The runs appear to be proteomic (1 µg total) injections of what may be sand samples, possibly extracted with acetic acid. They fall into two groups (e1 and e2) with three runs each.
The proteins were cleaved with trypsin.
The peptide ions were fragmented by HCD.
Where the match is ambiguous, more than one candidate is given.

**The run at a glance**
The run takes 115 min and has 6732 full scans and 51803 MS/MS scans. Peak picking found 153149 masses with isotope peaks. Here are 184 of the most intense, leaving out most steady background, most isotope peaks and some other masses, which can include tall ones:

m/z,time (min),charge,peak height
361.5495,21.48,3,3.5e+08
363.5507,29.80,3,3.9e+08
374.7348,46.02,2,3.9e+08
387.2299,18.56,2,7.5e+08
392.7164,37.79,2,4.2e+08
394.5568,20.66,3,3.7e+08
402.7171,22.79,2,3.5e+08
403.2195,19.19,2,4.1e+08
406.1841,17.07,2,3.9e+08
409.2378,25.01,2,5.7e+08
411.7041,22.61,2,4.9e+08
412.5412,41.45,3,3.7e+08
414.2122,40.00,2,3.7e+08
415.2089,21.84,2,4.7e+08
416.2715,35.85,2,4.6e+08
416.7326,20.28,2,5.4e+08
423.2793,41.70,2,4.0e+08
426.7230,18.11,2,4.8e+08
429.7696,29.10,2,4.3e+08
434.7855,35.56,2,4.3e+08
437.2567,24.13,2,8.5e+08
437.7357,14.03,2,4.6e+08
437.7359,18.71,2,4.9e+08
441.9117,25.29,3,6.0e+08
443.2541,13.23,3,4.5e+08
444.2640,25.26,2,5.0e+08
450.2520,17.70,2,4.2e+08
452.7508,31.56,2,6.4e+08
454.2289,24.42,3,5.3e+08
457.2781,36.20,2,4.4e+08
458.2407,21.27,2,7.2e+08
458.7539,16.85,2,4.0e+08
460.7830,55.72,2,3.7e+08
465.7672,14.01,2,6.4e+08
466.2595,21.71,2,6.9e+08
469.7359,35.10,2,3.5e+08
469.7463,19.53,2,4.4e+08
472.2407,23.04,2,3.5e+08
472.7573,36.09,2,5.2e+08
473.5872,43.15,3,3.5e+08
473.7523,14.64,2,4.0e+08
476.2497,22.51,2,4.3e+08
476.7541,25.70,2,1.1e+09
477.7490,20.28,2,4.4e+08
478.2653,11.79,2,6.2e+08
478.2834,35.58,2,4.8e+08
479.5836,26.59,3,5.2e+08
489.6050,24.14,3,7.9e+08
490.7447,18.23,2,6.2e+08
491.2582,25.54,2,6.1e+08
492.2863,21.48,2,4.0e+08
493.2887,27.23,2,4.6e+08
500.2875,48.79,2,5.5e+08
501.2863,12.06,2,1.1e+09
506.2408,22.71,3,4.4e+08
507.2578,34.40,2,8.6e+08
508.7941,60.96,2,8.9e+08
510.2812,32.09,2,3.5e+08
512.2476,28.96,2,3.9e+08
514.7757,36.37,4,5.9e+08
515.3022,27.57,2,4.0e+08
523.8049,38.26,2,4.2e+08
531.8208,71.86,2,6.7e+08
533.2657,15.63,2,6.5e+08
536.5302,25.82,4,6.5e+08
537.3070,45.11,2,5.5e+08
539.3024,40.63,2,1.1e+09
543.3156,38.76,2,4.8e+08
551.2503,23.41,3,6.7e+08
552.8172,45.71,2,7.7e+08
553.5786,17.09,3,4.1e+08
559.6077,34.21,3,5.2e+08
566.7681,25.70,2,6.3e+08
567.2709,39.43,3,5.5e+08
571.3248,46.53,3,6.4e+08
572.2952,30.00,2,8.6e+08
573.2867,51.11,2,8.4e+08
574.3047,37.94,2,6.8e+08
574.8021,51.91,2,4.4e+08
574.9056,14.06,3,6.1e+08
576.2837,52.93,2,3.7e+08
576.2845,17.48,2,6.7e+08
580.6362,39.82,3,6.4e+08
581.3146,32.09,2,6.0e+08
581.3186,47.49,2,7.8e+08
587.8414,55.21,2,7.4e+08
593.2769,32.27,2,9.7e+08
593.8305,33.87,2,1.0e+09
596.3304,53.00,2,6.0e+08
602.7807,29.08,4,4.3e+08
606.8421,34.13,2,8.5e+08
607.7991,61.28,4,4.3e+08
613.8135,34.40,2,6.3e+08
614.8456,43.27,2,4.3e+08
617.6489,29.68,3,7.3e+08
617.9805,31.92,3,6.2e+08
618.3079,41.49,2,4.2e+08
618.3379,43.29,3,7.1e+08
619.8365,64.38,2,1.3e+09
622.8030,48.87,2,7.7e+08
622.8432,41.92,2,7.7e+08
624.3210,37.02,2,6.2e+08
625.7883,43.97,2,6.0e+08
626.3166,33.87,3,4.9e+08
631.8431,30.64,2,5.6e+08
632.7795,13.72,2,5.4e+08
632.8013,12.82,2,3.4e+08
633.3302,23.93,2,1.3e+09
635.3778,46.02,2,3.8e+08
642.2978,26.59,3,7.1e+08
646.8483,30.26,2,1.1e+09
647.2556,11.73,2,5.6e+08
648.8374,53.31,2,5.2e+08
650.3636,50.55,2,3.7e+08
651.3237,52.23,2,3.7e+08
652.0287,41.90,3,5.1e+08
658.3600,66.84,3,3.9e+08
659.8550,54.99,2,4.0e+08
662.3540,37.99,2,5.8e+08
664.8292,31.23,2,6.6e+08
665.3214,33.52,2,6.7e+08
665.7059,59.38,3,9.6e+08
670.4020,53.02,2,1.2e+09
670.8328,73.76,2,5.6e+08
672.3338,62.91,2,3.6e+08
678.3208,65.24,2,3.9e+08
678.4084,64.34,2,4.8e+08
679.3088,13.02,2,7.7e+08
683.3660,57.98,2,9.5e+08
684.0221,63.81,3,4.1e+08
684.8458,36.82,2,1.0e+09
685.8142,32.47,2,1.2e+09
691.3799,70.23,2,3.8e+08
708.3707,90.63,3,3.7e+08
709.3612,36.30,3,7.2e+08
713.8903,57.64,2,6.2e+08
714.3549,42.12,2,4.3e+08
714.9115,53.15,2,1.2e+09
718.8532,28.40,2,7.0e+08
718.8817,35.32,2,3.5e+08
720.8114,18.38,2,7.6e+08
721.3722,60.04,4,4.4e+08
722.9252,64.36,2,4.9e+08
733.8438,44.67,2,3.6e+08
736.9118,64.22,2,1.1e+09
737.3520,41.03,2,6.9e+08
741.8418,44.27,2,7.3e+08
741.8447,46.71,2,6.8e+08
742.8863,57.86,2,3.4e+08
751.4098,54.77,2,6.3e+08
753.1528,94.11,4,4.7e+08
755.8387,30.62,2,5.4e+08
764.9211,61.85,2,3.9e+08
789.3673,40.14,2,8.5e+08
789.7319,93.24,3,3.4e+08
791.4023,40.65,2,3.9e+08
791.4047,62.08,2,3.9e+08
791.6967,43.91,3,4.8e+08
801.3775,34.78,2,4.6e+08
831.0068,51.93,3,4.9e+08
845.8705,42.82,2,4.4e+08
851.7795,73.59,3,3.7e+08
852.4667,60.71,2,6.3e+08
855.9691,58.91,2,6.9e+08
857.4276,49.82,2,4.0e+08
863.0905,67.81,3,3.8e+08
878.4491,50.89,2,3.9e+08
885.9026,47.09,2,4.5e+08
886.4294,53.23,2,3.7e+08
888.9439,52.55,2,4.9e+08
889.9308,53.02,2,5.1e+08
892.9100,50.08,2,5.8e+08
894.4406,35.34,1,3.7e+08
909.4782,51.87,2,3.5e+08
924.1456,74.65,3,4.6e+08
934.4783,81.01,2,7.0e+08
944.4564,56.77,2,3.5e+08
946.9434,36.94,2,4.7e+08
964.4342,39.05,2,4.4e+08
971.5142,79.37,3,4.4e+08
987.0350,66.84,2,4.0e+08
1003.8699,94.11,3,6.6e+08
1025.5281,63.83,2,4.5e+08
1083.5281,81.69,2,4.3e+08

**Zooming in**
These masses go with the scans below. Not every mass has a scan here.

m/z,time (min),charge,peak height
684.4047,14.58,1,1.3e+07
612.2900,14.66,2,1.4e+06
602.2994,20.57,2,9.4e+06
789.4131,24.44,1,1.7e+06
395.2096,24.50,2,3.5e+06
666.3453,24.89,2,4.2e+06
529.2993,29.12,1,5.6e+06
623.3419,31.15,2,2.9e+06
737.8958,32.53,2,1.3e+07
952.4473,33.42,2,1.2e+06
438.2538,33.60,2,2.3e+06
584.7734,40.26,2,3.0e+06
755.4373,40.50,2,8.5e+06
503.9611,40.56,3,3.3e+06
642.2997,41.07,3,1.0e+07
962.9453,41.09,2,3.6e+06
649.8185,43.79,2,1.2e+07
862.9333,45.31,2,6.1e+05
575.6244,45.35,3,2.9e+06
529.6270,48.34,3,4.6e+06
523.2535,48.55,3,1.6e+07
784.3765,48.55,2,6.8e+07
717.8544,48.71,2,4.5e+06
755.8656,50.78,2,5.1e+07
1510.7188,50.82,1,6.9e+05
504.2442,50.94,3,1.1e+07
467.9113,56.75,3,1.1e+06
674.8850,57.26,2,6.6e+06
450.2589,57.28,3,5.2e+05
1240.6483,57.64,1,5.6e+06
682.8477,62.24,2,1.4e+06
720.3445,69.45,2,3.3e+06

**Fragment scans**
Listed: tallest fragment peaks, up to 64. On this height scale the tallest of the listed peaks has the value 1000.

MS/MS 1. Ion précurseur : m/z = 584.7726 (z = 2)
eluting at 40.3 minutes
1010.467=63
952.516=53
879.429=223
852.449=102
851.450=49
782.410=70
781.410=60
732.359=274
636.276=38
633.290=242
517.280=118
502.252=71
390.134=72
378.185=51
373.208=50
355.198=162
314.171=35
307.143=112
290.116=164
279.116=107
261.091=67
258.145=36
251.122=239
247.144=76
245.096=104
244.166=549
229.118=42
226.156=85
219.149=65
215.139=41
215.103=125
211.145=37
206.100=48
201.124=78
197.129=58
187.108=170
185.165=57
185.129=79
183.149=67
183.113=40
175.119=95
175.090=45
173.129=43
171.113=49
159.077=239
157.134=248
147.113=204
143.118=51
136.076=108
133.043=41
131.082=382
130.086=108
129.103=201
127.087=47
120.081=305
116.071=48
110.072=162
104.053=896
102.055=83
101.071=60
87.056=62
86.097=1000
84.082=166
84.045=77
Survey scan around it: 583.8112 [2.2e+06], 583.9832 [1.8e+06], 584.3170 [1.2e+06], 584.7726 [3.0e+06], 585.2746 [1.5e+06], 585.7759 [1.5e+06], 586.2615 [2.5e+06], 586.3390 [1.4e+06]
Fragment assignments: [(147.113, "y1+ +K"), (244.166, "y2+ +P"), (373.208, "y3+ +E"), (502.252, "y4+ +E"), (633.290, "y5+ +M"), (732.359, "y6+ +V"), (879.429, "y7+ +F"), (1010.467, "y8+ +M"), (159.077, "b2+ +SA"), (290.116, "b3+ +M"), (129.103, "y1-H2O+"), (130.086, "y1-NH3+"), (226.156, "y2-H2O+"), (355.198, "y3-H2O+"), (131.082, "a2+"), (219.149, "internal FV-CO"), (247.144, "internal FV"), (251.122, "internal MF-CO"), (261.091, "internal ME"), (279.116, "internal MF"), (378.185, "internal MFV"), (390.134, "internal MEE"), (84.045, "immonium E-H2O"), (84.082, "immonium K-NH3"), (102.055, "immonium E"), (104.053, "immonium M"), (120.081, "immonium F")]
Likeliest peptide: SAMFVMEEPK, 0.99

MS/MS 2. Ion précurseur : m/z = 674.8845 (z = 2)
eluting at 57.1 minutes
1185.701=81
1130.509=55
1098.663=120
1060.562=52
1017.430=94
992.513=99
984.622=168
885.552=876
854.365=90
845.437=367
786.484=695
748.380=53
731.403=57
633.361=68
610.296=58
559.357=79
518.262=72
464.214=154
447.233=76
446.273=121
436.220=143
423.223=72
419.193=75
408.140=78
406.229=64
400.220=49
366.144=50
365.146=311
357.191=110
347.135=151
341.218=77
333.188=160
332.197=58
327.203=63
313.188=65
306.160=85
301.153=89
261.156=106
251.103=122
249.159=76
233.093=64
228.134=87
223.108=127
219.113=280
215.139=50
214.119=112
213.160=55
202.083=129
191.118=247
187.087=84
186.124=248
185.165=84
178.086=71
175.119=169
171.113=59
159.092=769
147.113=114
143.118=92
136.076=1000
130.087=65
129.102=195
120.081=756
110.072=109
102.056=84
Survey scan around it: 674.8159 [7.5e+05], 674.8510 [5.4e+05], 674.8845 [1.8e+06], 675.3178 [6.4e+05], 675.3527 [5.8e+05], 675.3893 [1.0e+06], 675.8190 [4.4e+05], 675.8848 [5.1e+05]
Fragment assignments: [(175.119, "y1+ +R"), (333.188, "y3+ +GT"), (446.273, "y4+ +I"), (559.357, "y5+ +L"), (786.484, "y7+ +IN"), (885.552, "y8+ +V"), (984.622, "y9+ +V"), (1098.663, "y10+ +N"), (1185.701, "y11+ +S"), (251.103, "b2+ +YS"), (365.146, "b3+ +N"), (464.214, "b4+ +V"), (233.093, "b2-H2O+"), (347.135, "b3-H2O+"), (223.108, "a2+"), (436.220, "a4+"), (143.118, "internal IG-CO"), (171.113, "internal IG"), (185.165, "internal VI-CO"), (186.124, "internal NV-CO"), (202.083, "internal SN"), (213.160, "internal VI"), (214.119, "internal NV"), (228.134, "internal IN"), (301.153, "internal SNV"), (313.188, "internal NVV"), (327.203, "internal VIN"), (341.218, "internal INL"), (400.220, "internal SNVV"), (136.076, "immonium Y")]
Likeliest peptide: YSNVVINLIGTR, 0.99
Probable second peptide in the scan: FALYDEYWNK/2 at m/z 674.82, with y1+ 147.113, b2+ 219.113, y2+ 261.156, b3+ 332.197, y3+ 447.233, y4+ 610.296, y6+ 854.365, y7+ 1017.430, y8+ 1130.509

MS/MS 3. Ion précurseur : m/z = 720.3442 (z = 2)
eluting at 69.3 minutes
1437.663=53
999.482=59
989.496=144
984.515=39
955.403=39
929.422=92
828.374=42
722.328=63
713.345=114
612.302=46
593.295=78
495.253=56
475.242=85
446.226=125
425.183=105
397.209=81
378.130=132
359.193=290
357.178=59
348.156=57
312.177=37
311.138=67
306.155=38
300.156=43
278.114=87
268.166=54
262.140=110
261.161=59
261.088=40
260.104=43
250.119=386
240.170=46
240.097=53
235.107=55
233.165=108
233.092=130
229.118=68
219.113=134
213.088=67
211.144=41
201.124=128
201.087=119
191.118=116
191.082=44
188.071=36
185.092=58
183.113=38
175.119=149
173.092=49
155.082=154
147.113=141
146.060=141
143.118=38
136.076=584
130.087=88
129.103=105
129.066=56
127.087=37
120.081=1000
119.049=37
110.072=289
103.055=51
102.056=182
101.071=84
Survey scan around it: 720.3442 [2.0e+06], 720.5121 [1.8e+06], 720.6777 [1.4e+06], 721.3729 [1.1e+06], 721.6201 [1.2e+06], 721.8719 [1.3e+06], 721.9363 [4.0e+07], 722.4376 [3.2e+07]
Fragment assignments: [(175.119, "y1+ +R"), (312.177, "y2+ +H"), (475.242, "y3+ +Y"), (713.345, "y5+ +TH"), (357.178, "y5++"), (929.422, "y7+ +TD"), (261.161, "b2+ +IF"), (612.302, "b5+ +SYT"), (828.374, "b7+ +DT"), (233.165, "a2+"), (110.072, "immonium H"), (120.081, "immonium F"), (136.076, "immonium Y")]
Likeliest peptide: IFSYTDTHYHR, 0.90

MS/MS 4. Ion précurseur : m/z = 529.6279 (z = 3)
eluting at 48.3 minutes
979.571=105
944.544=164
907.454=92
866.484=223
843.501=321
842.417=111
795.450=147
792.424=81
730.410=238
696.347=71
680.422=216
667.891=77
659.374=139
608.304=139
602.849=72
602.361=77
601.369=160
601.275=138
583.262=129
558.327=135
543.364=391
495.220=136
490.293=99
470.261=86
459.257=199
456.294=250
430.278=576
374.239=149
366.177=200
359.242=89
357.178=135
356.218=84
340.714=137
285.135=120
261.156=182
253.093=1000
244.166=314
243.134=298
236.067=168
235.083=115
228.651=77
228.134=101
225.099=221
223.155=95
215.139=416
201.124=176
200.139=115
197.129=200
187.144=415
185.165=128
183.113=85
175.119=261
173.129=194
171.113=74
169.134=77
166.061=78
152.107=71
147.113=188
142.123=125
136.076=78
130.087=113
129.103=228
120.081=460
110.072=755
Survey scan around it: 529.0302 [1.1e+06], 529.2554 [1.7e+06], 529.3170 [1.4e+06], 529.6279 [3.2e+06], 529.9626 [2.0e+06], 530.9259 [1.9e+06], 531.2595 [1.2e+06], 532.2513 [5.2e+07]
Fragment assignments: [(175.119, "y1+ +R"), (430.278, "y4+ +GVV"), (543.364, "y5+ +L"), (680.422, "y6+ +H"), (340.714, "y6++"), (795.450, "y7+ +D"), (866.484, "y8+ +A"), (979.571, "y9+ +L"), (490.293, "y9++"), (667.891, "y12++ +IEL"), (253.093, "b2+ +DH"), (366.177, "b3+ +I"), (495.220, "b4+ +E"), (608.304, "b5+ +L"), (792.424, "b7+ +LA"), (907.454, "b8+ +D"), (659.374, "y12-NH3++"), (235.083, "b2-H2O+"), (225.099, "a2+"), (171.113, "internal LG"), (215.139, "internal IE-CO"), (243.134, "internal IE"), (356.218, "internal IEL"), (110.072, "immonium H")]
Likeliest peptide: DHIELLADHLGVVR, 0.99

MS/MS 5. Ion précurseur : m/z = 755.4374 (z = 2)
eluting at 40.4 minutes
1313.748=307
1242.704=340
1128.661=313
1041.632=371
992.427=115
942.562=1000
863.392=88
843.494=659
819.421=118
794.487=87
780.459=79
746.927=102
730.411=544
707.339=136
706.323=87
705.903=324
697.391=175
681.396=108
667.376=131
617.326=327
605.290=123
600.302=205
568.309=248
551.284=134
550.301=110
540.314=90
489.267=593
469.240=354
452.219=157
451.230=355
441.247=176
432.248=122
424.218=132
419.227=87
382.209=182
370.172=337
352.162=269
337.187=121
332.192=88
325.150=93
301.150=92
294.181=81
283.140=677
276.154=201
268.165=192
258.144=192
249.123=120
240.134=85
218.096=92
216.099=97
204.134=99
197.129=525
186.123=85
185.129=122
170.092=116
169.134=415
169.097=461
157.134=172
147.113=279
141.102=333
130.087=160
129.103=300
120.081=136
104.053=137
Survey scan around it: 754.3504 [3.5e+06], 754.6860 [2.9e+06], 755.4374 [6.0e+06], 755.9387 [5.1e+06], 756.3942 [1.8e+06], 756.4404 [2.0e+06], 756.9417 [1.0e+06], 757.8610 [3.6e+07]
Fragment assignments: [(147.113, "y1+ +K"), (276.154, "y2+ +E"), (432.248, "y4+ +GV"), (489.267, "y5+ +G"), (617.326, "y6+ +Q"), (730.411, "y7+ +L"), (843.494, "y8+ +L"), (942.562, "y9+ +V"), (1041.632, "y10+ +V"), (1128.661, "y11+ +S"), (1242.704, "y12+ +N"), (1313.748, "y13+ +A"), (705.903, "y14++ +P"), (197.129, "b2+ +VP"), (268.165, "b3+ +A"), (382.209, "b4+ +N"), (469.240, "b5+ +S"), (568.309, "b6+ +V"), (667.376, "b7+ +V"), (780.459, "b8+ +L"), (129.103, "y1-H2O+"), (130.087, "y1-NH3+"), (258.144, "y2-H2O+"), (600.302, "y6-NH3+"), (697.391, "y14-NH3++"), (451.230, "b5-H2O+"), (452.219, "b5-NH3+"), (550.301, "b6-H2O+"), (551.284, "b6-NH3+"), (169.134, "a2+"), (441.247, "a5+"), (540.314, "a6+"), (746.927, "parent-NH3++"), (141.102, "internal PA-CO"), (169.097, "internal PA"), (283.140, "internal PAN"), (301.150, "internal NSV"), (370.172, "internal PANS")]
Likeliest peptide: VPANSVVLLQGGVEK, 0.99

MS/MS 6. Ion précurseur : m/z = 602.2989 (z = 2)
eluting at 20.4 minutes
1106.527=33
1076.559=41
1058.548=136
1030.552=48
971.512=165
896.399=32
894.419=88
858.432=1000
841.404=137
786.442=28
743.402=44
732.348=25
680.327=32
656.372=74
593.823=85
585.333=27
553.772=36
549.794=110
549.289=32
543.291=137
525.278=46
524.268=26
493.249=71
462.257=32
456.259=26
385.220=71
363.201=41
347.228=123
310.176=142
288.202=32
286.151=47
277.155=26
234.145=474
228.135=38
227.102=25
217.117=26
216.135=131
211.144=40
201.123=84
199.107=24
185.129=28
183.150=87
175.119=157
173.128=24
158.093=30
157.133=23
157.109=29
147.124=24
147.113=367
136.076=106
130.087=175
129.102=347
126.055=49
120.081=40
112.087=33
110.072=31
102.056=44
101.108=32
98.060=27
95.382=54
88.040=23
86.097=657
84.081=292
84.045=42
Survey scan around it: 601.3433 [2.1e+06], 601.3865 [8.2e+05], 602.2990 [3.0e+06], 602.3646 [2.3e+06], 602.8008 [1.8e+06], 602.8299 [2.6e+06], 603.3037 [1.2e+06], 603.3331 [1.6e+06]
Fragment assignments: [(147.113, "y1+ +K"), (310.176, "y2+ +Y"), (524.268, "y4+ +VD"), (896.399, "y8+"), (1106.527, "y10+ +PI"), (553.772, "y10++"), (680.327, "b7+"), (894.419, "b9+ +VD"), (129.102, "y1-H2O+"), (130.087, "y1-NH3+"), (84.045, "immonium E-H2O"), (84.081, "immonium K-NH3"), (86.097, "immonium L/I"), (88.040, "immonium D"), (101.108, "immonium K"), (102.056, "immonium E"), (136.076, "immonium Y")]
Likeliest peptide: PPIEGGEVDYK, 0.98

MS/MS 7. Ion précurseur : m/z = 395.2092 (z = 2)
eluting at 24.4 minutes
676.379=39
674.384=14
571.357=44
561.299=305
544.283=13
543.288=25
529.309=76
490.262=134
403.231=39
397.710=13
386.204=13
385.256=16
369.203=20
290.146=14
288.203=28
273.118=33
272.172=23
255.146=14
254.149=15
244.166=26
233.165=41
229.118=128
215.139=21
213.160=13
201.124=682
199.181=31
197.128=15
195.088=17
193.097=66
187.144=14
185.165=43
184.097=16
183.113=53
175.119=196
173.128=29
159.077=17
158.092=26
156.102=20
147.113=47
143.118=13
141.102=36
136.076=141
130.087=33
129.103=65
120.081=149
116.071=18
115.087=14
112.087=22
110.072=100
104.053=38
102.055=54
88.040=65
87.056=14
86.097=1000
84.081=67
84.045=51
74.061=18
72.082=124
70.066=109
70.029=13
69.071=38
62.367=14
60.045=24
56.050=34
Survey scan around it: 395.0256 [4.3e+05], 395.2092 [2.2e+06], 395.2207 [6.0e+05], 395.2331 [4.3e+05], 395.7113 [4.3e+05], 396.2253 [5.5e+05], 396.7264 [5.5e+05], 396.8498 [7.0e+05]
Fragment assignments: [(175.119, "y1+ +R"), (290.146, "y2+ +D"), (403.231, "y3+ +L"), (490.262, "y4+ +S"), (561.299, "y5+ +A"), (674.384, "y6+ +L"), (229.118, "b2+ +DL"), (158.092, "y1-NH3+"), (273.118, "y2-NH3+"), (543.288, "y5-H2O+"), (88.040, "a1+"), (201.124, "a2+"), (386.204, "parent-H2O++"), (159.077, "internal AS"), (60.045, "immonium S"), (86.097, "immonium L/I"), (112.087, "immonium R-NH3")]
Likeliest peptide: DLASLDR, 0.99

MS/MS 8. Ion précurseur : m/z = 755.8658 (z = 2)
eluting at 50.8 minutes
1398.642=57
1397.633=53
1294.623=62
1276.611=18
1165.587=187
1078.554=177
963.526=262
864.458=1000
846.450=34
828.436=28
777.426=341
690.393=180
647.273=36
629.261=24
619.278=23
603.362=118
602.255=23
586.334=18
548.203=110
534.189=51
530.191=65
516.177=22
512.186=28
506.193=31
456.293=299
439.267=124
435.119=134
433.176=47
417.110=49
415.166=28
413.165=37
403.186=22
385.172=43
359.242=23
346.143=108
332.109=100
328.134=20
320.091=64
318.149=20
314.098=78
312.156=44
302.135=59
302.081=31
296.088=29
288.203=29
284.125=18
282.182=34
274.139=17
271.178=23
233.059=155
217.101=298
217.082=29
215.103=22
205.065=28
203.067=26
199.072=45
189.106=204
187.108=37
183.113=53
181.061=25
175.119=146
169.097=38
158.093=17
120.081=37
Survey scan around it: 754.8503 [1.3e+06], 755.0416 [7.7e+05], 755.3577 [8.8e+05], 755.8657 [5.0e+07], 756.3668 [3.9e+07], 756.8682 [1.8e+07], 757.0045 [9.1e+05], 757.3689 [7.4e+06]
Fragment assignments: [(175.119, "y1+ +R"), (288.203, "y2+ +L"), (359.242, "y3+ +A"), (456.293, "y4+ +P"), (603.362, "y5+ +F"), (690.393, "y6+ +S"), (777.426, "y7+ +S"), (864.458, "y8+ +S"), (963.526, "y9+ +V"), (1078.554, "y10+ +D"), (1165.587, "y11+ +S"), (1294.623, "y12+ +E"), (1397.633, "y13+ +C"), (217.101, "b2+ +LC"), (346.143, "b3+ +E"), (433.176, "b4+ +S"), (548.203, "b5+ +D"), (647.273, "b6+ +V"), (158.093, "y1-NH3+"), (271.178, "y2-NH3+"), (439.267, "y4-NH3+"), (586.334, "y5-NH3+"), (846.450, "y8-H2O+"), (1276.611, "y12-H2O+"), (328.134, "b3-H2O+"), (415.166, "b4-H2O+"), (530.191, "b5-H2O+"), (629.261, "b6-H2O+"), (189.106, "a2+"), (318.149, "a3+"), (619.278, "a6+"), (169.097, "internal PA"), (187.108, "internal VS"), (199.072, "internal ES-H2O"), (203.067, "internal SD"), (205.065, "internal CE-CO"), (215.103, "internal DV"), (217.082, "internal ES"), (233.059, "internal CE"), (274.139, "internal VSS"), (282.182, "internal PAL"), (284.125, "internal SDV-H2O"), (302.081, "internal CES-H2O"), (302.135, "internal SDV"), (314.098, "internal ESD-H2O"), (320.091, "internal CES"), (332.109, "internal ESD"), (435.119, "internal CESD"), (120.081, "immonium F"), (1398.642, "y13+ 13C")]
Likeliest peptide: LCESDVSSSFPALR, 0.99

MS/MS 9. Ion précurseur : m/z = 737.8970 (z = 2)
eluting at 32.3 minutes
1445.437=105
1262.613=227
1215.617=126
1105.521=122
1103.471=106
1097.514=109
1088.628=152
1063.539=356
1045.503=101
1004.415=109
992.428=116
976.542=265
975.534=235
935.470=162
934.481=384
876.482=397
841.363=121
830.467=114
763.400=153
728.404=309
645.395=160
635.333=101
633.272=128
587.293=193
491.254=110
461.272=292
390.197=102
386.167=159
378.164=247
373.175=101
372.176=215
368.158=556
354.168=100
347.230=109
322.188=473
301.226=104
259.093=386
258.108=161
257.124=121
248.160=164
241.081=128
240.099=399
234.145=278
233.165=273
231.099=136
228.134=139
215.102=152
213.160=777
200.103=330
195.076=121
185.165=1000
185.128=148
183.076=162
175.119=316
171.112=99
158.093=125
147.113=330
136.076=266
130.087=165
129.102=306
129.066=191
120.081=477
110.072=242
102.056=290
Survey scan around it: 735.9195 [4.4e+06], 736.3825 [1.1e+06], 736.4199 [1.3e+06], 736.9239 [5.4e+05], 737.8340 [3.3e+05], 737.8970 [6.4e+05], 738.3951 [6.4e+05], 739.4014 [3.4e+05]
Fragment assignments: [(147.113, "y1+ +K"), (234.145, "y2+ +S"), (347.230, "y3+ +I"), (461.272, "y4+ +N"), (645.395, "y6+ +AL"), (934.481, "y9+ +SSD"), (1063.539, "y10+ +E"), (1262.613, "y12+ +AQ"), (213.160, "b2+ +VL"), (129.102, "y1-H2O+"), (130.087, "y1-NH3+"), (587.293, "y11-H2O++"), (185.165, "a2+"), (102.056, "immonium E")]
Likeliest peptide: VLAQESSDALNISK, 0.90; EQQIVIQSSGGLSK selected as M+1, 0.05

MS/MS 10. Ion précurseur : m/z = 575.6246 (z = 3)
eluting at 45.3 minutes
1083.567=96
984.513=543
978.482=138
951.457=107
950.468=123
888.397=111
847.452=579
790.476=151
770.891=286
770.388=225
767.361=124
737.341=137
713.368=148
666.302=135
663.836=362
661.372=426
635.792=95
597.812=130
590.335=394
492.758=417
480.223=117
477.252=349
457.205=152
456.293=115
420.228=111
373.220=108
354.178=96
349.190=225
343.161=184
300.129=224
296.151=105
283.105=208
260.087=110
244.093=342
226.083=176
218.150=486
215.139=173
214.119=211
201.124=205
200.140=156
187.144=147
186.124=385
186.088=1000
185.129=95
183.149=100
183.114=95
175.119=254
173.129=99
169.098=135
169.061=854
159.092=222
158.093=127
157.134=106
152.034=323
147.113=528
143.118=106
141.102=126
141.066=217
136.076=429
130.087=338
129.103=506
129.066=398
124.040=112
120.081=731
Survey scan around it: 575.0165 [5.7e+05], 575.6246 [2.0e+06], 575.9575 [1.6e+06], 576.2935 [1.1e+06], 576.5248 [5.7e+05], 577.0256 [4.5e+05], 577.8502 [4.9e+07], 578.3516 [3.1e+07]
Fragment assignments: [(147.113, "y1+ +K"), (218.150, "y2+ +A"), (349.190, "y3+ +M"), (420.228, "y4+ +A"), (477.252, "y5+ +G"), (590.335, "y6+ +I"), (661.372, "y7+ +A"), (847.452, "y8+ +W"), (984.513, "y9+ +H"), (492.758, "y9++"), (663.836, "y12++ +DQV"), (713.368, "y13++ +V"), (770.388, "y14++ +N"), (186.088, "b2+ +GQ"), (300.129, "b3+ +N"), (129.103, "y1-H2O+"), (130.087, "y1-NH3+"), (200.140, "y2-H2O+"), (201.124, "y2-NH3+"), (597.812, "y11-NH3++"), (169.061, "b2-NH3+"), (283.105, "b3-NH3+"), (158.093, "a2+"), (129.066, "internal GA"), (157.134, "internal AI-CO"), (185.129, "internal AI"), (186.124, "internal NV-CO"), (214.119, "internal NV"), (244.093, "internal DQ"), (343.161, "internal VDQ"), (457.205, "internal QNVD"), (480.223, "internal DQVH"), (159.092, "immonium W"), (770.891, "y14++ 13C")]
Likeliest peptide: GQNVDQVHWAIGAMAK, 0.99

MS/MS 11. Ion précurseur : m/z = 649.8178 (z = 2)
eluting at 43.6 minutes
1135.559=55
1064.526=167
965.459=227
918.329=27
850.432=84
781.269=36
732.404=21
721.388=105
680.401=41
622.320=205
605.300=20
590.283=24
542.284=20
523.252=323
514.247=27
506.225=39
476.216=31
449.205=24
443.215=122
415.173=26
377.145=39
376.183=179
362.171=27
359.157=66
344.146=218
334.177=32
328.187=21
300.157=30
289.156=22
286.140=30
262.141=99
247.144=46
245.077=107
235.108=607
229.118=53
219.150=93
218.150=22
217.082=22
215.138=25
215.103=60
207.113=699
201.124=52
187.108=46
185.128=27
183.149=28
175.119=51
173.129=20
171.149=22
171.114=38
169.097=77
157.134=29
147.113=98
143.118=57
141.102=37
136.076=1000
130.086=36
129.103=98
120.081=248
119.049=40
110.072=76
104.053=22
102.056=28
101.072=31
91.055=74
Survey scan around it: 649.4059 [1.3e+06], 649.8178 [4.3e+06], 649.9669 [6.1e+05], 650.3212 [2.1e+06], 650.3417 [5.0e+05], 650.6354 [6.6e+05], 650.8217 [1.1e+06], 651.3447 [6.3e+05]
Fragment assignments: [(147.113, "y1+ +K"), (262.141, "y2+ +D"), (376.183, "y3+ +N"), (523.252, "y4+ +F"), (622.320, "y5+ +V"), (721.388, "y6+ +V"), (850.432, "y7+ +E"), (965.459, "y8+ +D"), (1064.526, "y9+ +V"), (1135.559, "y10+ +A"), (235.108, "b2+ +YA"), (334.177, "b3+ +V"), (449.205, "b4+ +D"), (129.103, "y1-H2O+"), (130.086, "y1-NH3+"), (359.157, "y3-NH3+"), (506.225, "y4-NH3+"), (605.300, "y5-NH3+"), (207.113, "a2+"), (143.118, "internal AV-CO"), (171.114, "internal AV"), (187.108, "internal VD-CO"), (201.124, "internal EV-CO"), (215.103, "internal VD"), (217.082, "internal DE-CO"), (219.150, "internal VF-CO"), (229.118, "internal EV"), (245.077, "internal DE"), (247.144, "internal VF"), (286.140, "internal AVD"), (328.187, "internal EVV"), (344.146, "internal VDE"), (377.145, "internal FND"), (443.215, "internal VDEV"), (476.216, "internal VFND"), (102.056, "immonium E"), (120.081, "immonium F"), (136.076, "immonium Y")]
Likeliest peptide: YAVDEVVFNDK, 0.99

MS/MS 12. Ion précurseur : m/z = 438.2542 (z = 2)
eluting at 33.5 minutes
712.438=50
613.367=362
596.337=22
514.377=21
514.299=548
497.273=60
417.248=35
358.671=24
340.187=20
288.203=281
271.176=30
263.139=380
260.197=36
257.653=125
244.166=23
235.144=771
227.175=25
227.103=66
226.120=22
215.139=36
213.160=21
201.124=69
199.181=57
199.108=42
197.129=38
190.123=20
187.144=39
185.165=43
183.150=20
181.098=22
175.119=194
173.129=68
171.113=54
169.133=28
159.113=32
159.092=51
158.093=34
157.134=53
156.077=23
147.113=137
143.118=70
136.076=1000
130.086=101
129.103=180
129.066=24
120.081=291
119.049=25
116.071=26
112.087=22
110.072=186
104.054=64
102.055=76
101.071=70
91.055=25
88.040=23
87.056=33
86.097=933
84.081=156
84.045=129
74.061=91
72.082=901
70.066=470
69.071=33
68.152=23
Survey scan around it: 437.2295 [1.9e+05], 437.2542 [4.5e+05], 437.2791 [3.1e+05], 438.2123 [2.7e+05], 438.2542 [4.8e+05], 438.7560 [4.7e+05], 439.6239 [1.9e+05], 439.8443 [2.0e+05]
Fragment assignments: [(175.119, "y1+ +R"), (288.203, "y2+ +I"), (417.248, "y3+ +E"), (514.299, "y4+ +P"), (257.653, "y4++"), (613.367, "y5+ +V"), (712.438, "y6+ +V"), (263.139, "b2+ +YV"), (158.093, "y1-NH3+"), (271.176, "y2-NH3+"), (497.273, "y4-NH3+"), (596.337, "y5-NH3+"), (235.144, "a2+"), (169.133, "internal VP-CO"), (197.129, "internal VP"), (199.108, "internal PE-CO"), (227.103, "internal PE"), (340.187, "internal PEI"), (70.066, "immonium P"), (72.082, "immonium V"), (84.045, "immonium E-H2O"), (86.097, "immonium L/I"), (102.055, "immonium E"), (112.087, "immonium R-NH3"), (136.076, "immonium Y")]
Likeliest peptide: YVVPEIR, 0.99

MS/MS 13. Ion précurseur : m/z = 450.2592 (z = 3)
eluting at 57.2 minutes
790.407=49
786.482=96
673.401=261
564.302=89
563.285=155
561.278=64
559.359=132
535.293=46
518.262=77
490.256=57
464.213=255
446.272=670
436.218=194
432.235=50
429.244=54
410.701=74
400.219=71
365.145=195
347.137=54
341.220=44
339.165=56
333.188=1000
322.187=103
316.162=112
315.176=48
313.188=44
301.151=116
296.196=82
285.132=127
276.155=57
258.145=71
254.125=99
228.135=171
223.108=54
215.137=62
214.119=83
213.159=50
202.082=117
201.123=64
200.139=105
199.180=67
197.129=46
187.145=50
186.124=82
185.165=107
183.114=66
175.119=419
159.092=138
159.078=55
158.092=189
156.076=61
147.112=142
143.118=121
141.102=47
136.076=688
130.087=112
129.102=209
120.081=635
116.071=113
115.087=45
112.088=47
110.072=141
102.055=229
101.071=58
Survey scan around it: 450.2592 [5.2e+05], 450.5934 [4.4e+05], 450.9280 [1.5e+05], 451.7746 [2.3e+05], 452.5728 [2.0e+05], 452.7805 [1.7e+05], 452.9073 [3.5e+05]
Same neutral mass as scan 2, in a different charge state and at about the same time. The peaks in common include scan 2's b3+, b4+, y1+, y3+, y4+, y5+ and y7+.
Fragment assignments: [(175.119, "y1+ +R"), (333.188, "y3+ +GT"), (446.272, "y4+ +I"), (559.359, "y5+ +L"), (673.401, "y6+ +N"), (786.482, "y7+ +I"), (365.145, "b3+ +YSN"), (464.213, "b4+ +V"), (563.285, "b5+ +V"), (790.407, "b7+ +IN"), (158.092, "y1-NH3+"), (315.176, "y3-H2O+"), (316.162, "y3-NH3+"), (429.244, "y4-NH3+"), (347.137, "b3-H2O+"), (223.108, "a2+"), (436.218, "a4+"), (159.078, "internal GT"), (185.165, "internal VI-CO"), (186.124, "internal NV-CO"), (200.139, "internal IN-CO"), (202.082, "internal SN"), (213.159, "internal VI"), (214.119, "internal NV"), (228.135, "internal IN"), (301.151, "internal SNV"), (313.188, "internal NVV"), (341.220, "internal INL"), (400.219, "internal SNVV"), (112.088, "immonium R-NH3"), (136.076, "immonium Y")]
Likeliest peptide: YSNVVINLIGTR, 0.99

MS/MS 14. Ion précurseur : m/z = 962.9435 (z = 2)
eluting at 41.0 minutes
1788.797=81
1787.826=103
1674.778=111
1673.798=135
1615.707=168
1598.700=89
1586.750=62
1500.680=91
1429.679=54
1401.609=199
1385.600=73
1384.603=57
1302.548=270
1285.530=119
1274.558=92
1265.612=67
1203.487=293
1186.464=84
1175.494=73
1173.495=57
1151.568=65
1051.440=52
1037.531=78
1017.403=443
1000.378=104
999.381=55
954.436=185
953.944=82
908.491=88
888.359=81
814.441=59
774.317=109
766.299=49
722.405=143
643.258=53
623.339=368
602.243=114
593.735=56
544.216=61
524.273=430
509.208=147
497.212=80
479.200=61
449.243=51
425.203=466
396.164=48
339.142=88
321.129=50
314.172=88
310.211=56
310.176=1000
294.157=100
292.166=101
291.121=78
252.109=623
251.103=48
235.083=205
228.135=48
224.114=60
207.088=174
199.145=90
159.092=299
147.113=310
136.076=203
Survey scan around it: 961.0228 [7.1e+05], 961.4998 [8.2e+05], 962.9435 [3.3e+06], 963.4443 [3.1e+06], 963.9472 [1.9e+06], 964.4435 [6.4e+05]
Fragment assignments: [(147.113, "y1+ +K"), (310.176, "y2+ +Y"), (425.203, "y3+ +D"), (524.273, "y4+ +V"), (623.339, "y5+ +V"), (722.405, "y6+ +V"), (908.491, "y7+ +W"), (1037.531, "y8+ +E"), (1151.568, "y9+ +N"), (1265.612, "y10+ +N"), (1586.750, "y13+ +GTY"), (1673.798, "y14+ +S"), (1787.826, "y15+ +N"), (252.109, "b2+ +HN"), (339.142, "b3+ +S"), (396.164, "b4+ +G"), (497.212, "b5+ +T"), (774.317, "b7+ +YN"), (888.359, "b8+ +N"), (1017.403, "b9+ +E"), (509.208, "b9++"), (1203.487, "b10+ +W"), (602.243, "b10++"), (1302.548, "b11+ +V"), (1401.609, "b12+ +V"), (1500.680, "b13+ +V"), (1615.707, "b14+ +D"), (292.166, "y2-H2O+"), (235.083, "b2-NH3+"), (321.129, "b3-H2O+"), (479.200, "b5-H2O+"), (999.381, "b9-H2O+"), (1000.378, "b9-NH3+"), (1186.464, "b10-NH3+"), (593.735, "b10-NH3++"), (1285.530, "b11-NH3+"), (1384.603, "b12-NH3+"), (1598.700, "b14-NH3+"), (224.114, "a2+"), (1175.494, "a10+"), (1274.558, "a11+"), (953.944, "parent-H2O++"), (954.436, "parent-NH3++"), (199.145, "internal VV"), (314.172, "internal VVD"), (544.216, "internal NNEW"), (136.076, "immonium Y"), (159.092, "immonium W"), (1385.600, "b12-NH3+ 13C")]
Likeliest peptide: HNSGTYNNEWVVVDYK, 0.99

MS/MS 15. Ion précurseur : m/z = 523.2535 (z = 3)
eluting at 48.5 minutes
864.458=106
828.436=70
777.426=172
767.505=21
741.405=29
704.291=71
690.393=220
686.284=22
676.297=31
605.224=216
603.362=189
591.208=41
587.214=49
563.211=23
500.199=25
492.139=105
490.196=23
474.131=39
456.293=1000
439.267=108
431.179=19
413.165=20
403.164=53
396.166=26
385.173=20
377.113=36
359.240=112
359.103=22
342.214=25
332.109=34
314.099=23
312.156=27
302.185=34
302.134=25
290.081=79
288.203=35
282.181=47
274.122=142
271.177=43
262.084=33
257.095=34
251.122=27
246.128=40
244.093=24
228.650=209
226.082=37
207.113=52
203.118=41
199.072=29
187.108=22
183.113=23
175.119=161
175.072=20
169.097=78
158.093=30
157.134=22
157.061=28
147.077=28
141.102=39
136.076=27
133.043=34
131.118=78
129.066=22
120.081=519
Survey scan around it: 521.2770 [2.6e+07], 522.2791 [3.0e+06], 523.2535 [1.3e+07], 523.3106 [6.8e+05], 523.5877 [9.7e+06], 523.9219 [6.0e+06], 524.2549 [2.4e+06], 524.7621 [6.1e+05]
Against scan 8, the neutral mass is about 57.02 Da heavier. The peaks in common include scan 8's y1+, y2+, y3+, y4+, y5+, y6+, y7+ and y8+. Shifted by that mass: scan 8's b2+ to 274.122, b3+ to 403.164, b4+ to 490.196, b5+ to 605.224, b6+ to 704.291.
Fragment assignments: [(175.119, "y1+ +R"), (288.203, "y2+ +L"), (359.240, "y3+ +A"), (456.293, "y4+ +P"), (228.650, "y4++"), (603.362, "y5+ +F"), (302.185, "y5++"), (690.393, "y6+ +S"), (777.426, "y7+ +S"), (864.458, "y8+ +S"), (274.122, "b2+ +LC(+57.02)"), (403.164, "b3+ +E"), (490.196, "b4+ +S"), (605.224, "b5+ +D"), (704.291, "b6+ +V"), (158.093, "y1-NH3+"), (271.177, "y2-NH3+"), (342.214, "y3-NH3+"), (439.267, "y4-NH3+"), (587.214, "b5-H2O+"), (686.284, "b6-H2O+"), (246.128, "a2+"), (676.297, "a6+"), (141.102, "internal PA-CO"), (147.077, "internal SS-CO"), (157.061, "internal SS-H2O"), (169.097, "internal PA"), (175.072, "internal SS"), (187.108, "internal VS"), (262.084, "internal C(+57.02)E-CO"), (282.181, "internal PAL"), (290.081, "internal C(+57.02)E"), (302.134, "internal SDV"), (314.099, "internal ESD-H2O"), (332.109, "internal ESD"), (359.103, "internal C(+57.02)ES-H2O"), (377.113, "internal C(+57.02)ES"), (431.179, "internal ESDV"), (492.139, "internal C(+57.02)ESD"), (120.081, "immonium F"), (133.043, "immonium C(cam)")]
Likeliest peptide: LC(+57.02)ESDVSSSFPALR, 0.99

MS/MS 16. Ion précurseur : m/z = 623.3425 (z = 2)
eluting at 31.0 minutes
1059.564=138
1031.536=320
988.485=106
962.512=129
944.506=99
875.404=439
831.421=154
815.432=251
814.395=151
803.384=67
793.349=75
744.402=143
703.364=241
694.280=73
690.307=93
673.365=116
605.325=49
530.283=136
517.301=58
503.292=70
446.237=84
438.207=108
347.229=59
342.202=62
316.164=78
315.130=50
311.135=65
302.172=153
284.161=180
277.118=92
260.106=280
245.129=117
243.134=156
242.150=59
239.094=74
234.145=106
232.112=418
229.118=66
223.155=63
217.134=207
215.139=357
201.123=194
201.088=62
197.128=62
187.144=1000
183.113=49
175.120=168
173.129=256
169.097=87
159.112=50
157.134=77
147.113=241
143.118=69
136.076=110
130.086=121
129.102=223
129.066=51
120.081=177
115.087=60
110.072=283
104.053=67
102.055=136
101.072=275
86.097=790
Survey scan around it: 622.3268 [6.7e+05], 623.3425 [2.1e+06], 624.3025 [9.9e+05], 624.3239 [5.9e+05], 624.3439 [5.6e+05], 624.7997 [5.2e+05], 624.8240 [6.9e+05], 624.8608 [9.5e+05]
Fragment assignments: [(147.113, "y1+ +K"), (517.301, "y4+ +QEL"), (703.364, "y6+ +GE"), (831.421, "y7+ +Q"), (944.506, "y8+ +I"), (1031.536, "y9+ +S"), (215.139, "b2+ +TL"), (302.172, "b3+ +S"), (129.102, "y1-H2O+"), (130.086, "y1-NH3+"), (814.395, "y7-NH3+"), (197.128, "b2-H2O+"), (284.161, "b3-H2O+"), (187.144, "a2+"), (315.130, "internal QGE"), (86.097, "immonium L/I"), (101.072, "immonium Q"), (102.055, "immonium E")]
Likeliest peptide: TLSIQGEQELK, 0.99

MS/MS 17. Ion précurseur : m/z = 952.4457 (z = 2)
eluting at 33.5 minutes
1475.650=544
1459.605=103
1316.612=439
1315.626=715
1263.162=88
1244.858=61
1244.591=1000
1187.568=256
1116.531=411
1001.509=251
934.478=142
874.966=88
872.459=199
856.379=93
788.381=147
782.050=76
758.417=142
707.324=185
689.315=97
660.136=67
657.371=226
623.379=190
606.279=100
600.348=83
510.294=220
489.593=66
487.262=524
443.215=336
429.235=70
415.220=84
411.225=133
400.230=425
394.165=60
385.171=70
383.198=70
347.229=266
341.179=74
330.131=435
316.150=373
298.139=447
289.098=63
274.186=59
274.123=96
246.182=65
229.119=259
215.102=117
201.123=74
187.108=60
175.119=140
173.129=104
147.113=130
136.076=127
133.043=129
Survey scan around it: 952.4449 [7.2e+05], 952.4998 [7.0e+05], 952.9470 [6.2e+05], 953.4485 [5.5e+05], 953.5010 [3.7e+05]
Fragment assignments: [(175.119, "y1+ +R"), (400.230, "y3+ +PQ"), (487.262, "y4+ +S"), (600.348, "y5+ +L"), (657.371, "y6+ +G"), (758.417, "y7+ +T"), (872.459, "y8+ +N"), (1001.509, "y9+ +E"), (1116.531, "y10+ +D"), (1187.568, "y11+ +A"), (1244.591, "y12+ +G"), (1315.626, "y13+ +A"), (1475.650, "y14+ +C(+57.02)"), (229.119, "b2+ +ID"), (316.150, "b3+ +S"), (429.235, "b4+ +L"), (298.139, "b3-H2O+"), (411.225, "b4-H2O+"), (201.123, "a2+"), (274.123, "internal LC(+57.02)"), (289.098, "internal C(+57.02)AG"), (133.043, "immonium C(cam)")]
Likeliest peptide: IDSLC(+57.02)AGADENTGLSPQR, 0.99

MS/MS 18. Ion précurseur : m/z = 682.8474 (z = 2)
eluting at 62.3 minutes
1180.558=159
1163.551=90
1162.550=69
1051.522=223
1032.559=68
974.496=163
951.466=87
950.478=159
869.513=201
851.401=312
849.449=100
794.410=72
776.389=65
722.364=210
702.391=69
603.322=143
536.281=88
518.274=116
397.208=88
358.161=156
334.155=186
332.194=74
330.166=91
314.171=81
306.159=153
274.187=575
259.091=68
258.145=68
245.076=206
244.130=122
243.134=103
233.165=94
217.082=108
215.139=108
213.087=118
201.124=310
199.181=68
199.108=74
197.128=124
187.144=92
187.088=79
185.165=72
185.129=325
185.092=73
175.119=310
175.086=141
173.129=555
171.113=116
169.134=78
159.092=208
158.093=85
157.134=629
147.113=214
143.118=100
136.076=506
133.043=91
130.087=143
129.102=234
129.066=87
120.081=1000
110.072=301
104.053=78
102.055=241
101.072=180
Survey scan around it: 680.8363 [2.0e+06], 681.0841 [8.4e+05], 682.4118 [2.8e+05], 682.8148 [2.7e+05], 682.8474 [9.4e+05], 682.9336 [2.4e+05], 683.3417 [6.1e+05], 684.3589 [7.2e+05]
Fragment assignments: [(175.119, "y1+ +R"), (274.187, "y2+ +V"), (536.281, "y4+ +FD"), (722.364, "y5+ +W"), (851.401, "y6+ +E"), (950.478, "y7+ +V"), (1051.522, "y8+ +T"), (1180.558, "y9+ +E"), (185.129, "b2+ +AL"), (314.171, "b3+ +E"), (158.093, "y1-NH3+"), (518.274, "y4-H2O+"), (1162.550, "y9-H2O+"), (1163.551, "y9-NH3+"), (397.208, "b4-H2O+"), (157.134, "a2+"), (173.129, "internal TV-CO"), (201.124, "internal TV"), (215.139, "internal LE-CO"), (243.134, "internal LE"), (306.159, "internal WF-CO"), (330.166, "internal ETV"), (334.155, "internal WF"), (102.055, "immonium E"), (120.081, "immonium F"), (159.092, "immonium W")]
Likeliest peptide: ALETVEWFDVR, 0.99

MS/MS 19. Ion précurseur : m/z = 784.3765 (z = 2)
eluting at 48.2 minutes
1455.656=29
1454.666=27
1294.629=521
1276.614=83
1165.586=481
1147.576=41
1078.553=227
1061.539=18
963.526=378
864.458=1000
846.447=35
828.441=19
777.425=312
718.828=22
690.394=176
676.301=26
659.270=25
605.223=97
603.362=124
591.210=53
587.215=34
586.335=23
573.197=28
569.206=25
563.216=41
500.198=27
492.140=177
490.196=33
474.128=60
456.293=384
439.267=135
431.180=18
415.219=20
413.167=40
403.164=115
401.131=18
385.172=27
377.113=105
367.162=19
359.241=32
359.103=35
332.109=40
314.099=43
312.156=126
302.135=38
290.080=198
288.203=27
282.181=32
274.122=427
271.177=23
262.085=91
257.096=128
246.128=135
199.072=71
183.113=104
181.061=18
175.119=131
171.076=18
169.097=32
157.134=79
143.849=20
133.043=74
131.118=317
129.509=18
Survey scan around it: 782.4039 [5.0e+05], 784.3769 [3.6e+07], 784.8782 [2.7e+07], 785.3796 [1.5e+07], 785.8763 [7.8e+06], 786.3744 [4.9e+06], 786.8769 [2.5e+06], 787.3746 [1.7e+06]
Same neutral mass as scan 15, in a different charge state and at about the same time. The peaks in common include that scan's y1+, y2+, y3+, y4+, y5+, y6+, y7+ and y8+.
Fragment assignments: [(175.119, "y1+ +R"), (288.203, "y2+ +L"), (359.241, "y3+ +A"), (456.293, "y4+ +P"), (603.362, "y5+ +F"), (690.394, "y6+ +S"), (777.425, "y7+ +S"), (864.458, "y8+ +S"), (963.526, "y9+ +V"), (1078.553, "y10+ +D"), (1165.586, "y11+ +S"), (1294.629, "y12+ +E"), (1454.666, "y13+ +C(+57.02)"), (274.122, "b2+ +LC(+57.02)"), (403.164, "b3+ +E"), (490.196, "b4+ +S"), (605.223, "b5+ +D"), (271.177, "y2-NH3+"), (439.267, "y4-NH3+"), (586.335, "y5-NH3+"), (846.447, "y8-H2O+"), (1147.576, "y11-H2O+"), (1276.614, "y12-H2O+"), (718.828, "y13-H2O++"), (587.215, "b5-H2O+"), (246.128, "a2+"), (169.097, "internal PA"), (262.085, "internal C(+57.02)E-CO"), (282.181, "internal PAL"), (290.080, "internal C(+57.02)E"), (302.135, "internal SDV"), (314.099, "internal ESD-H2O"), (332.109, "internal ESD"), (359.103, "internal C(+57.02)ES-H2O"), (377.113, "internal C(+57.02)ES"), (431.180, "internal ESDV"), (492.140, "internal C(+57.02)ESD"), (133.043, "immonium C(cam)")]
Likeliest peptide: LC(+57.02)ESDVSSSFPALR, 0.99

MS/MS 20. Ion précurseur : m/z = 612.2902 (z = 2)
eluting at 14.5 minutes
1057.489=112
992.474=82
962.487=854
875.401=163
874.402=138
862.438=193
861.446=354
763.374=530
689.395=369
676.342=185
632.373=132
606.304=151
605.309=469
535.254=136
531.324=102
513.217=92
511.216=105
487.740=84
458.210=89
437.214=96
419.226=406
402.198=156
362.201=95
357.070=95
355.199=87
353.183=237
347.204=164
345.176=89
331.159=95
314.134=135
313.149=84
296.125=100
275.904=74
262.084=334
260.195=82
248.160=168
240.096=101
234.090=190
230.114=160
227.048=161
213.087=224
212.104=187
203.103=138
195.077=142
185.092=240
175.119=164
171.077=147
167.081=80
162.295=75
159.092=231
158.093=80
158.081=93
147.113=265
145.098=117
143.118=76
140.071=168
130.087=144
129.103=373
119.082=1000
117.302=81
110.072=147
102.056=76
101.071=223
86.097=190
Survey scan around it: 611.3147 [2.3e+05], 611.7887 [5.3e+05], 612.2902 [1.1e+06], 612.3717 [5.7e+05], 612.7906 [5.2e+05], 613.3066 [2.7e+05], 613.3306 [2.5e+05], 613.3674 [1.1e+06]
Fragment assignments: [(175.119, "y1+ +R"), (347.204, "y3+ +TA"), (531.324, "y5+ +AL"), (632.373, "y6+ +T"), (689.395, "y7+ +G"), (861.446, "y9+ +GD"), (962.487, "y10+ +T"), (262.084, "b2+ +TC(+57.02)"), (158.093, "y1-NH3+"), (234.090, "a2+"), (212.104, "internal GTA-H2O"), (230.114, "internal GTA"), (86.097, "immonium L/I")]
Likeliest peptide: TC(+57.02)TGDGTALTAR, 0.98
Probable second peptide in the scan: ETTQSAWGNTK/2 at m/z 611.79, with y1+ 147.113, y2+ 248.160, y3+ 362.201, y4+ 419.226, y5+ 605.309, y6+ 676.342, y7+ 763.374, y9+ 992.474

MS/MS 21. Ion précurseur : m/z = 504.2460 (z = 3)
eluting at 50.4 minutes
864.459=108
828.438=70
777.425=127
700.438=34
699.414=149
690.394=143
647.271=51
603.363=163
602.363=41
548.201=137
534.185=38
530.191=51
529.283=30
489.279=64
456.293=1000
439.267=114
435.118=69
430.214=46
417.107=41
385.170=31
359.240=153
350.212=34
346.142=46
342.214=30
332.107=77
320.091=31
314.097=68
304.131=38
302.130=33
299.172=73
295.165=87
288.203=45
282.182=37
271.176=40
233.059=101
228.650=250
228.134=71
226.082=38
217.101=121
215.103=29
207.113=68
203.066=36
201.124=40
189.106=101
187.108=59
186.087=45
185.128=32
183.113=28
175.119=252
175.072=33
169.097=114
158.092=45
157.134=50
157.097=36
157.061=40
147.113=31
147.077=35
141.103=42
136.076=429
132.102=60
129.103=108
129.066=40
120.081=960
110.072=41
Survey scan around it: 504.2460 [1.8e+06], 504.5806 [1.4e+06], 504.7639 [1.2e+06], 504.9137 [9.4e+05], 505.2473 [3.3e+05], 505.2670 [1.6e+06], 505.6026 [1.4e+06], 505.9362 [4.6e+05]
The same neutral mass as scan 8, at another charge and at about the same time. The peaks in common include that scan's y1+, y2+, y3+, y4+, y5+, y6+, y7+ and y8+.
Fragment assignments: [(175.119, "y1+ +R"), (288.203, "y2+ +L"), (359.240, "y3+ +A"), (456.293, "y4+ +P"), (228.650, "y4++"), (603.363, "y5+ +F"), (690.394, "y6+ +S"), (777.425, "y7+ +S"), (864.459, "y8+ +S"), (217.101, "b2+ +LC"), (346.142, "b3+ +E"), (548.201, "b5+ +SD"), (647.271, "b6+ +V"), (158.092, "y1-NH3+"), (271.176, "y2-NH3+"), (342.214, "y3-NH3+"), (439.267, "y4-NH3+"), (530.191, "b5-H2O+"), (189.106, "a2+"), (141.103, "internal PA-CO"), (147.077, "internal SS-CO"), (157.061, "internal SS-H2O"), (157.134, "internal AL-CO"), (169.097, "internal PA"), (175.072, "internal SS"), (185.128, "internal AL"), (187.108, "internal VS"), (203.066, "internal SD"), (215.103, "internal DV"), (233.059, "internal CE"), (282.182, "internal PAL"), (314.097, "internal ESD-H2O"), (320.091, "internal CES"), (332.107, "internal ESD"), (435.118, "internal CESD"), (120.081, "immonium F")]
Likeliest peptide: LCESDVSSSFPALR, 0.99

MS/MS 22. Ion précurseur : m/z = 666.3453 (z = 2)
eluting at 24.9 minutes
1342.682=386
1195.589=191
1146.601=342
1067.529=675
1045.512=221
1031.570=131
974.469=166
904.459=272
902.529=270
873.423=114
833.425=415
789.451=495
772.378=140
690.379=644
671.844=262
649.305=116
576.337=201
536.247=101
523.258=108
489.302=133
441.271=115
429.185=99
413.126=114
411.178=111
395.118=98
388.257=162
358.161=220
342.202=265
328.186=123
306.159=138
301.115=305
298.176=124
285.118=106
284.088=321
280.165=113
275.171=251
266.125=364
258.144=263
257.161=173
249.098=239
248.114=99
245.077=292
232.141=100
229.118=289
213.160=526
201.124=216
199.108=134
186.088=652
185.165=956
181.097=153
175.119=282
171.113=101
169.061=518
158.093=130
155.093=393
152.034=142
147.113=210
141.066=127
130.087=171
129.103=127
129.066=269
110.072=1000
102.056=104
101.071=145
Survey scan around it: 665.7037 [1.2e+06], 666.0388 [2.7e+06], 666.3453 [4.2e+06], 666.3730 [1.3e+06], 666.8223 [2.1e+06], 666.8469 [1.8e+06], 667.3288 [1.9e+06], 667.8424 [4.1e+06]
Fragment assignments: [(147.113, "y1+ +K"), (275.171, "y2+ +Q"), (388.257, "y3+ +I"), (489.302, "y4+ +T"), (576.337, "y5+ +S"), (690.379, "y6+ +N"), (789.451, "y7+ +V"), (902.529, "y8+ +L"), (1031.570, "y9+ +E"), (1146.601, "y10+ +D"), (186.088, "b2+ +GQ"), (301.115, "b3+ +D"), (129.103, "y1-H2O+"), (130.087, "y1-NH3+"), (257.161, "y2-H2O+"), (258.144, "y2-NH3+"), (169.061, "b2-NH3+"), (284.088, "b3-NH3+"), (413.126, "b4-NH3+"), (158.093, "a2+"), (342.202, "internal ELV"), (358.161, "internal DEL"), (101.071, "immonium Q"), (102.056, "immonium E")]
Likeliest peptide: GQDELVNSTIQK, 0.99
Probable second peptide in the scan: LVLDIVPTVATTHVTEMR/3 at m/z 665.70, with y1+ 175.119, b2+ 213.160, y2+ 306.159, b4+ 441.271, y4+ 536.247, y6+ 772.378, y7+ 873.423, y8+ 974.469, y9+ 1045.512, y12+ 1342.682

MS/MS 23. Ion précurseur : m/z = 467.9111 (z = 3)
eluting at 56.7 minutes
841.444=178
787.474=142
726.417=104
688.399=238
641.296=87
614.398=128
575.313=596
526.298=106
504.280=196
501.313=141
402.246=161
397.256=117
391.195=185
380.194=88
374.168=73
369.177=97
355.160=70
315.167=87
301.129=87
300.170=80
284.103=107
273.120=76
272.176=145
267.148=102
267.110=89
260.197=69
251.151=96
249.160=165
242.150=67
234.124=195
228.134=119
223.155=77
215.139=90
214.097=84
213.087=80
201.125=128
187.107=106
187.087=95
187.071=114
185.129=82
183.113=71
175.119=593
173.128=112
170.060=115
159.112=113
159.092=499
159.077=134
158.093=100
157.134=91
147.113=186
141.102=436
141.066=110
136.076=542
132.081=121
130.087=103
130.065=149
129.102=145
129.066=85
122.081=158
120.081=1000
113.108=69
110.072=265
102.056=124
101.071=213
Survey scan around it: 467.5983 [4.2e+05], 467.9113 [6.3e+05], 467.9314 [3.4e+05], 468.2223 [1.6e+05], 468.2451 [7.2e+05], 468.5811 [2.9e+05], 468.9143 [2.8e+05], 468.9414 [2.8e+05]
Fragment assignments: [(147.113, "y1+ +K"), (260.197, "y2+ +I"), (397.256, "y3+ +H"), (526.298, "y4+ +E"), (726.417, "y6+ +SL"), (841.444, "y7+ +D"), (300.170, "b2+ +IW"), (129.102, "y1-H2O+"), (130.087, "y1-NH3+"), (272.176, "a2+"), (380.194, "internal LEH"), (102.056, "immonium E"), (110.072, "immonium H"), (120.081, "immonium F"), (159.092, "immonium W")]
Likeliest peptide: IWNFDSLEHIK, 0.99

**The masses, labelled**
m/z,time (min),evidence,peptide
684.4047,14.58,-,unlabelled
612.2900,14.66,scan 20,TC(+57.02)TGDGTALTAR
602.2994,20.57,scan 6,PPIEGGEVDYK
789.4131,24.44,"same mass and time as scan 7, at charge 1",DLASLDR
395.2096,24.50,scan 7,DLASLDR
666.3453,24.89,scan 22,GQDELVNSTIQK
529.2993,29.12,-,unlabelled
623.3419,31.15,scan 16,TLSIQGEQELK
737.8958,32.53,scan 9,VLAQESSDALNISK
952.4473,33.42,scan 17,IDSLC(+57.02)AGADENTGLSPQR
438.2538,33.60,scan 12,YVVPEIR
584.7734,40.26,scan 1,SAMFVMEEPK
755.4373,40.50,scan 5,VPANSVVLLQGGVEK
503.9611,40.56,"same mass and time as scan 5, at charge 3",VPANSVVLLQGGVEK
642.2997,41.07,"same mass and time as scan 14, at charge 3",HNSGTYNNEWVVVDYK
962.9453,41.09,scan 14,HNSGTYNNEWVVVDYK
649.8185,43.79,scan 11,YAVDEVVFNDK
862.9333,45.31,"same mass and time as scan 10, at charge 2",GQNVDQVHWAIGAMAK
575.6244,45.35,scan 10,GQNVDQVHWAIGAMAK
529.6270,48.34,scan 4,DHIELLADHLGVVR
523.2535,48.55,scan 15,LC(+57.02)ESDVSSSFPALR
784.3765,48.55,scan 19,LC(+57.02)ESDVSSSFPALR
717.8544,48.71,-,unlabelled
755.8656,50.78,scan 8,LCESDVSSSFPALR
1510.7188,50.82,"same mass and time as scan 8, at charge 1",LCESDVSSSFPALR
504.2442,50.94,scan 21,LCESDVSSSFPALR
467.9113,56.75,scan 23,IWNFDSLEHIK
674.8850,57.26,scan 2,YSNVVINLIGTR
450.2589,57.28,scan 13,YSNVVINLIGTR
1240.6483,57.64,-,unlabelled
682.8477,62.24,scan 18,ALETVEWFDVR
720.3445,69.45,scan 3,IFSYTDTHYHR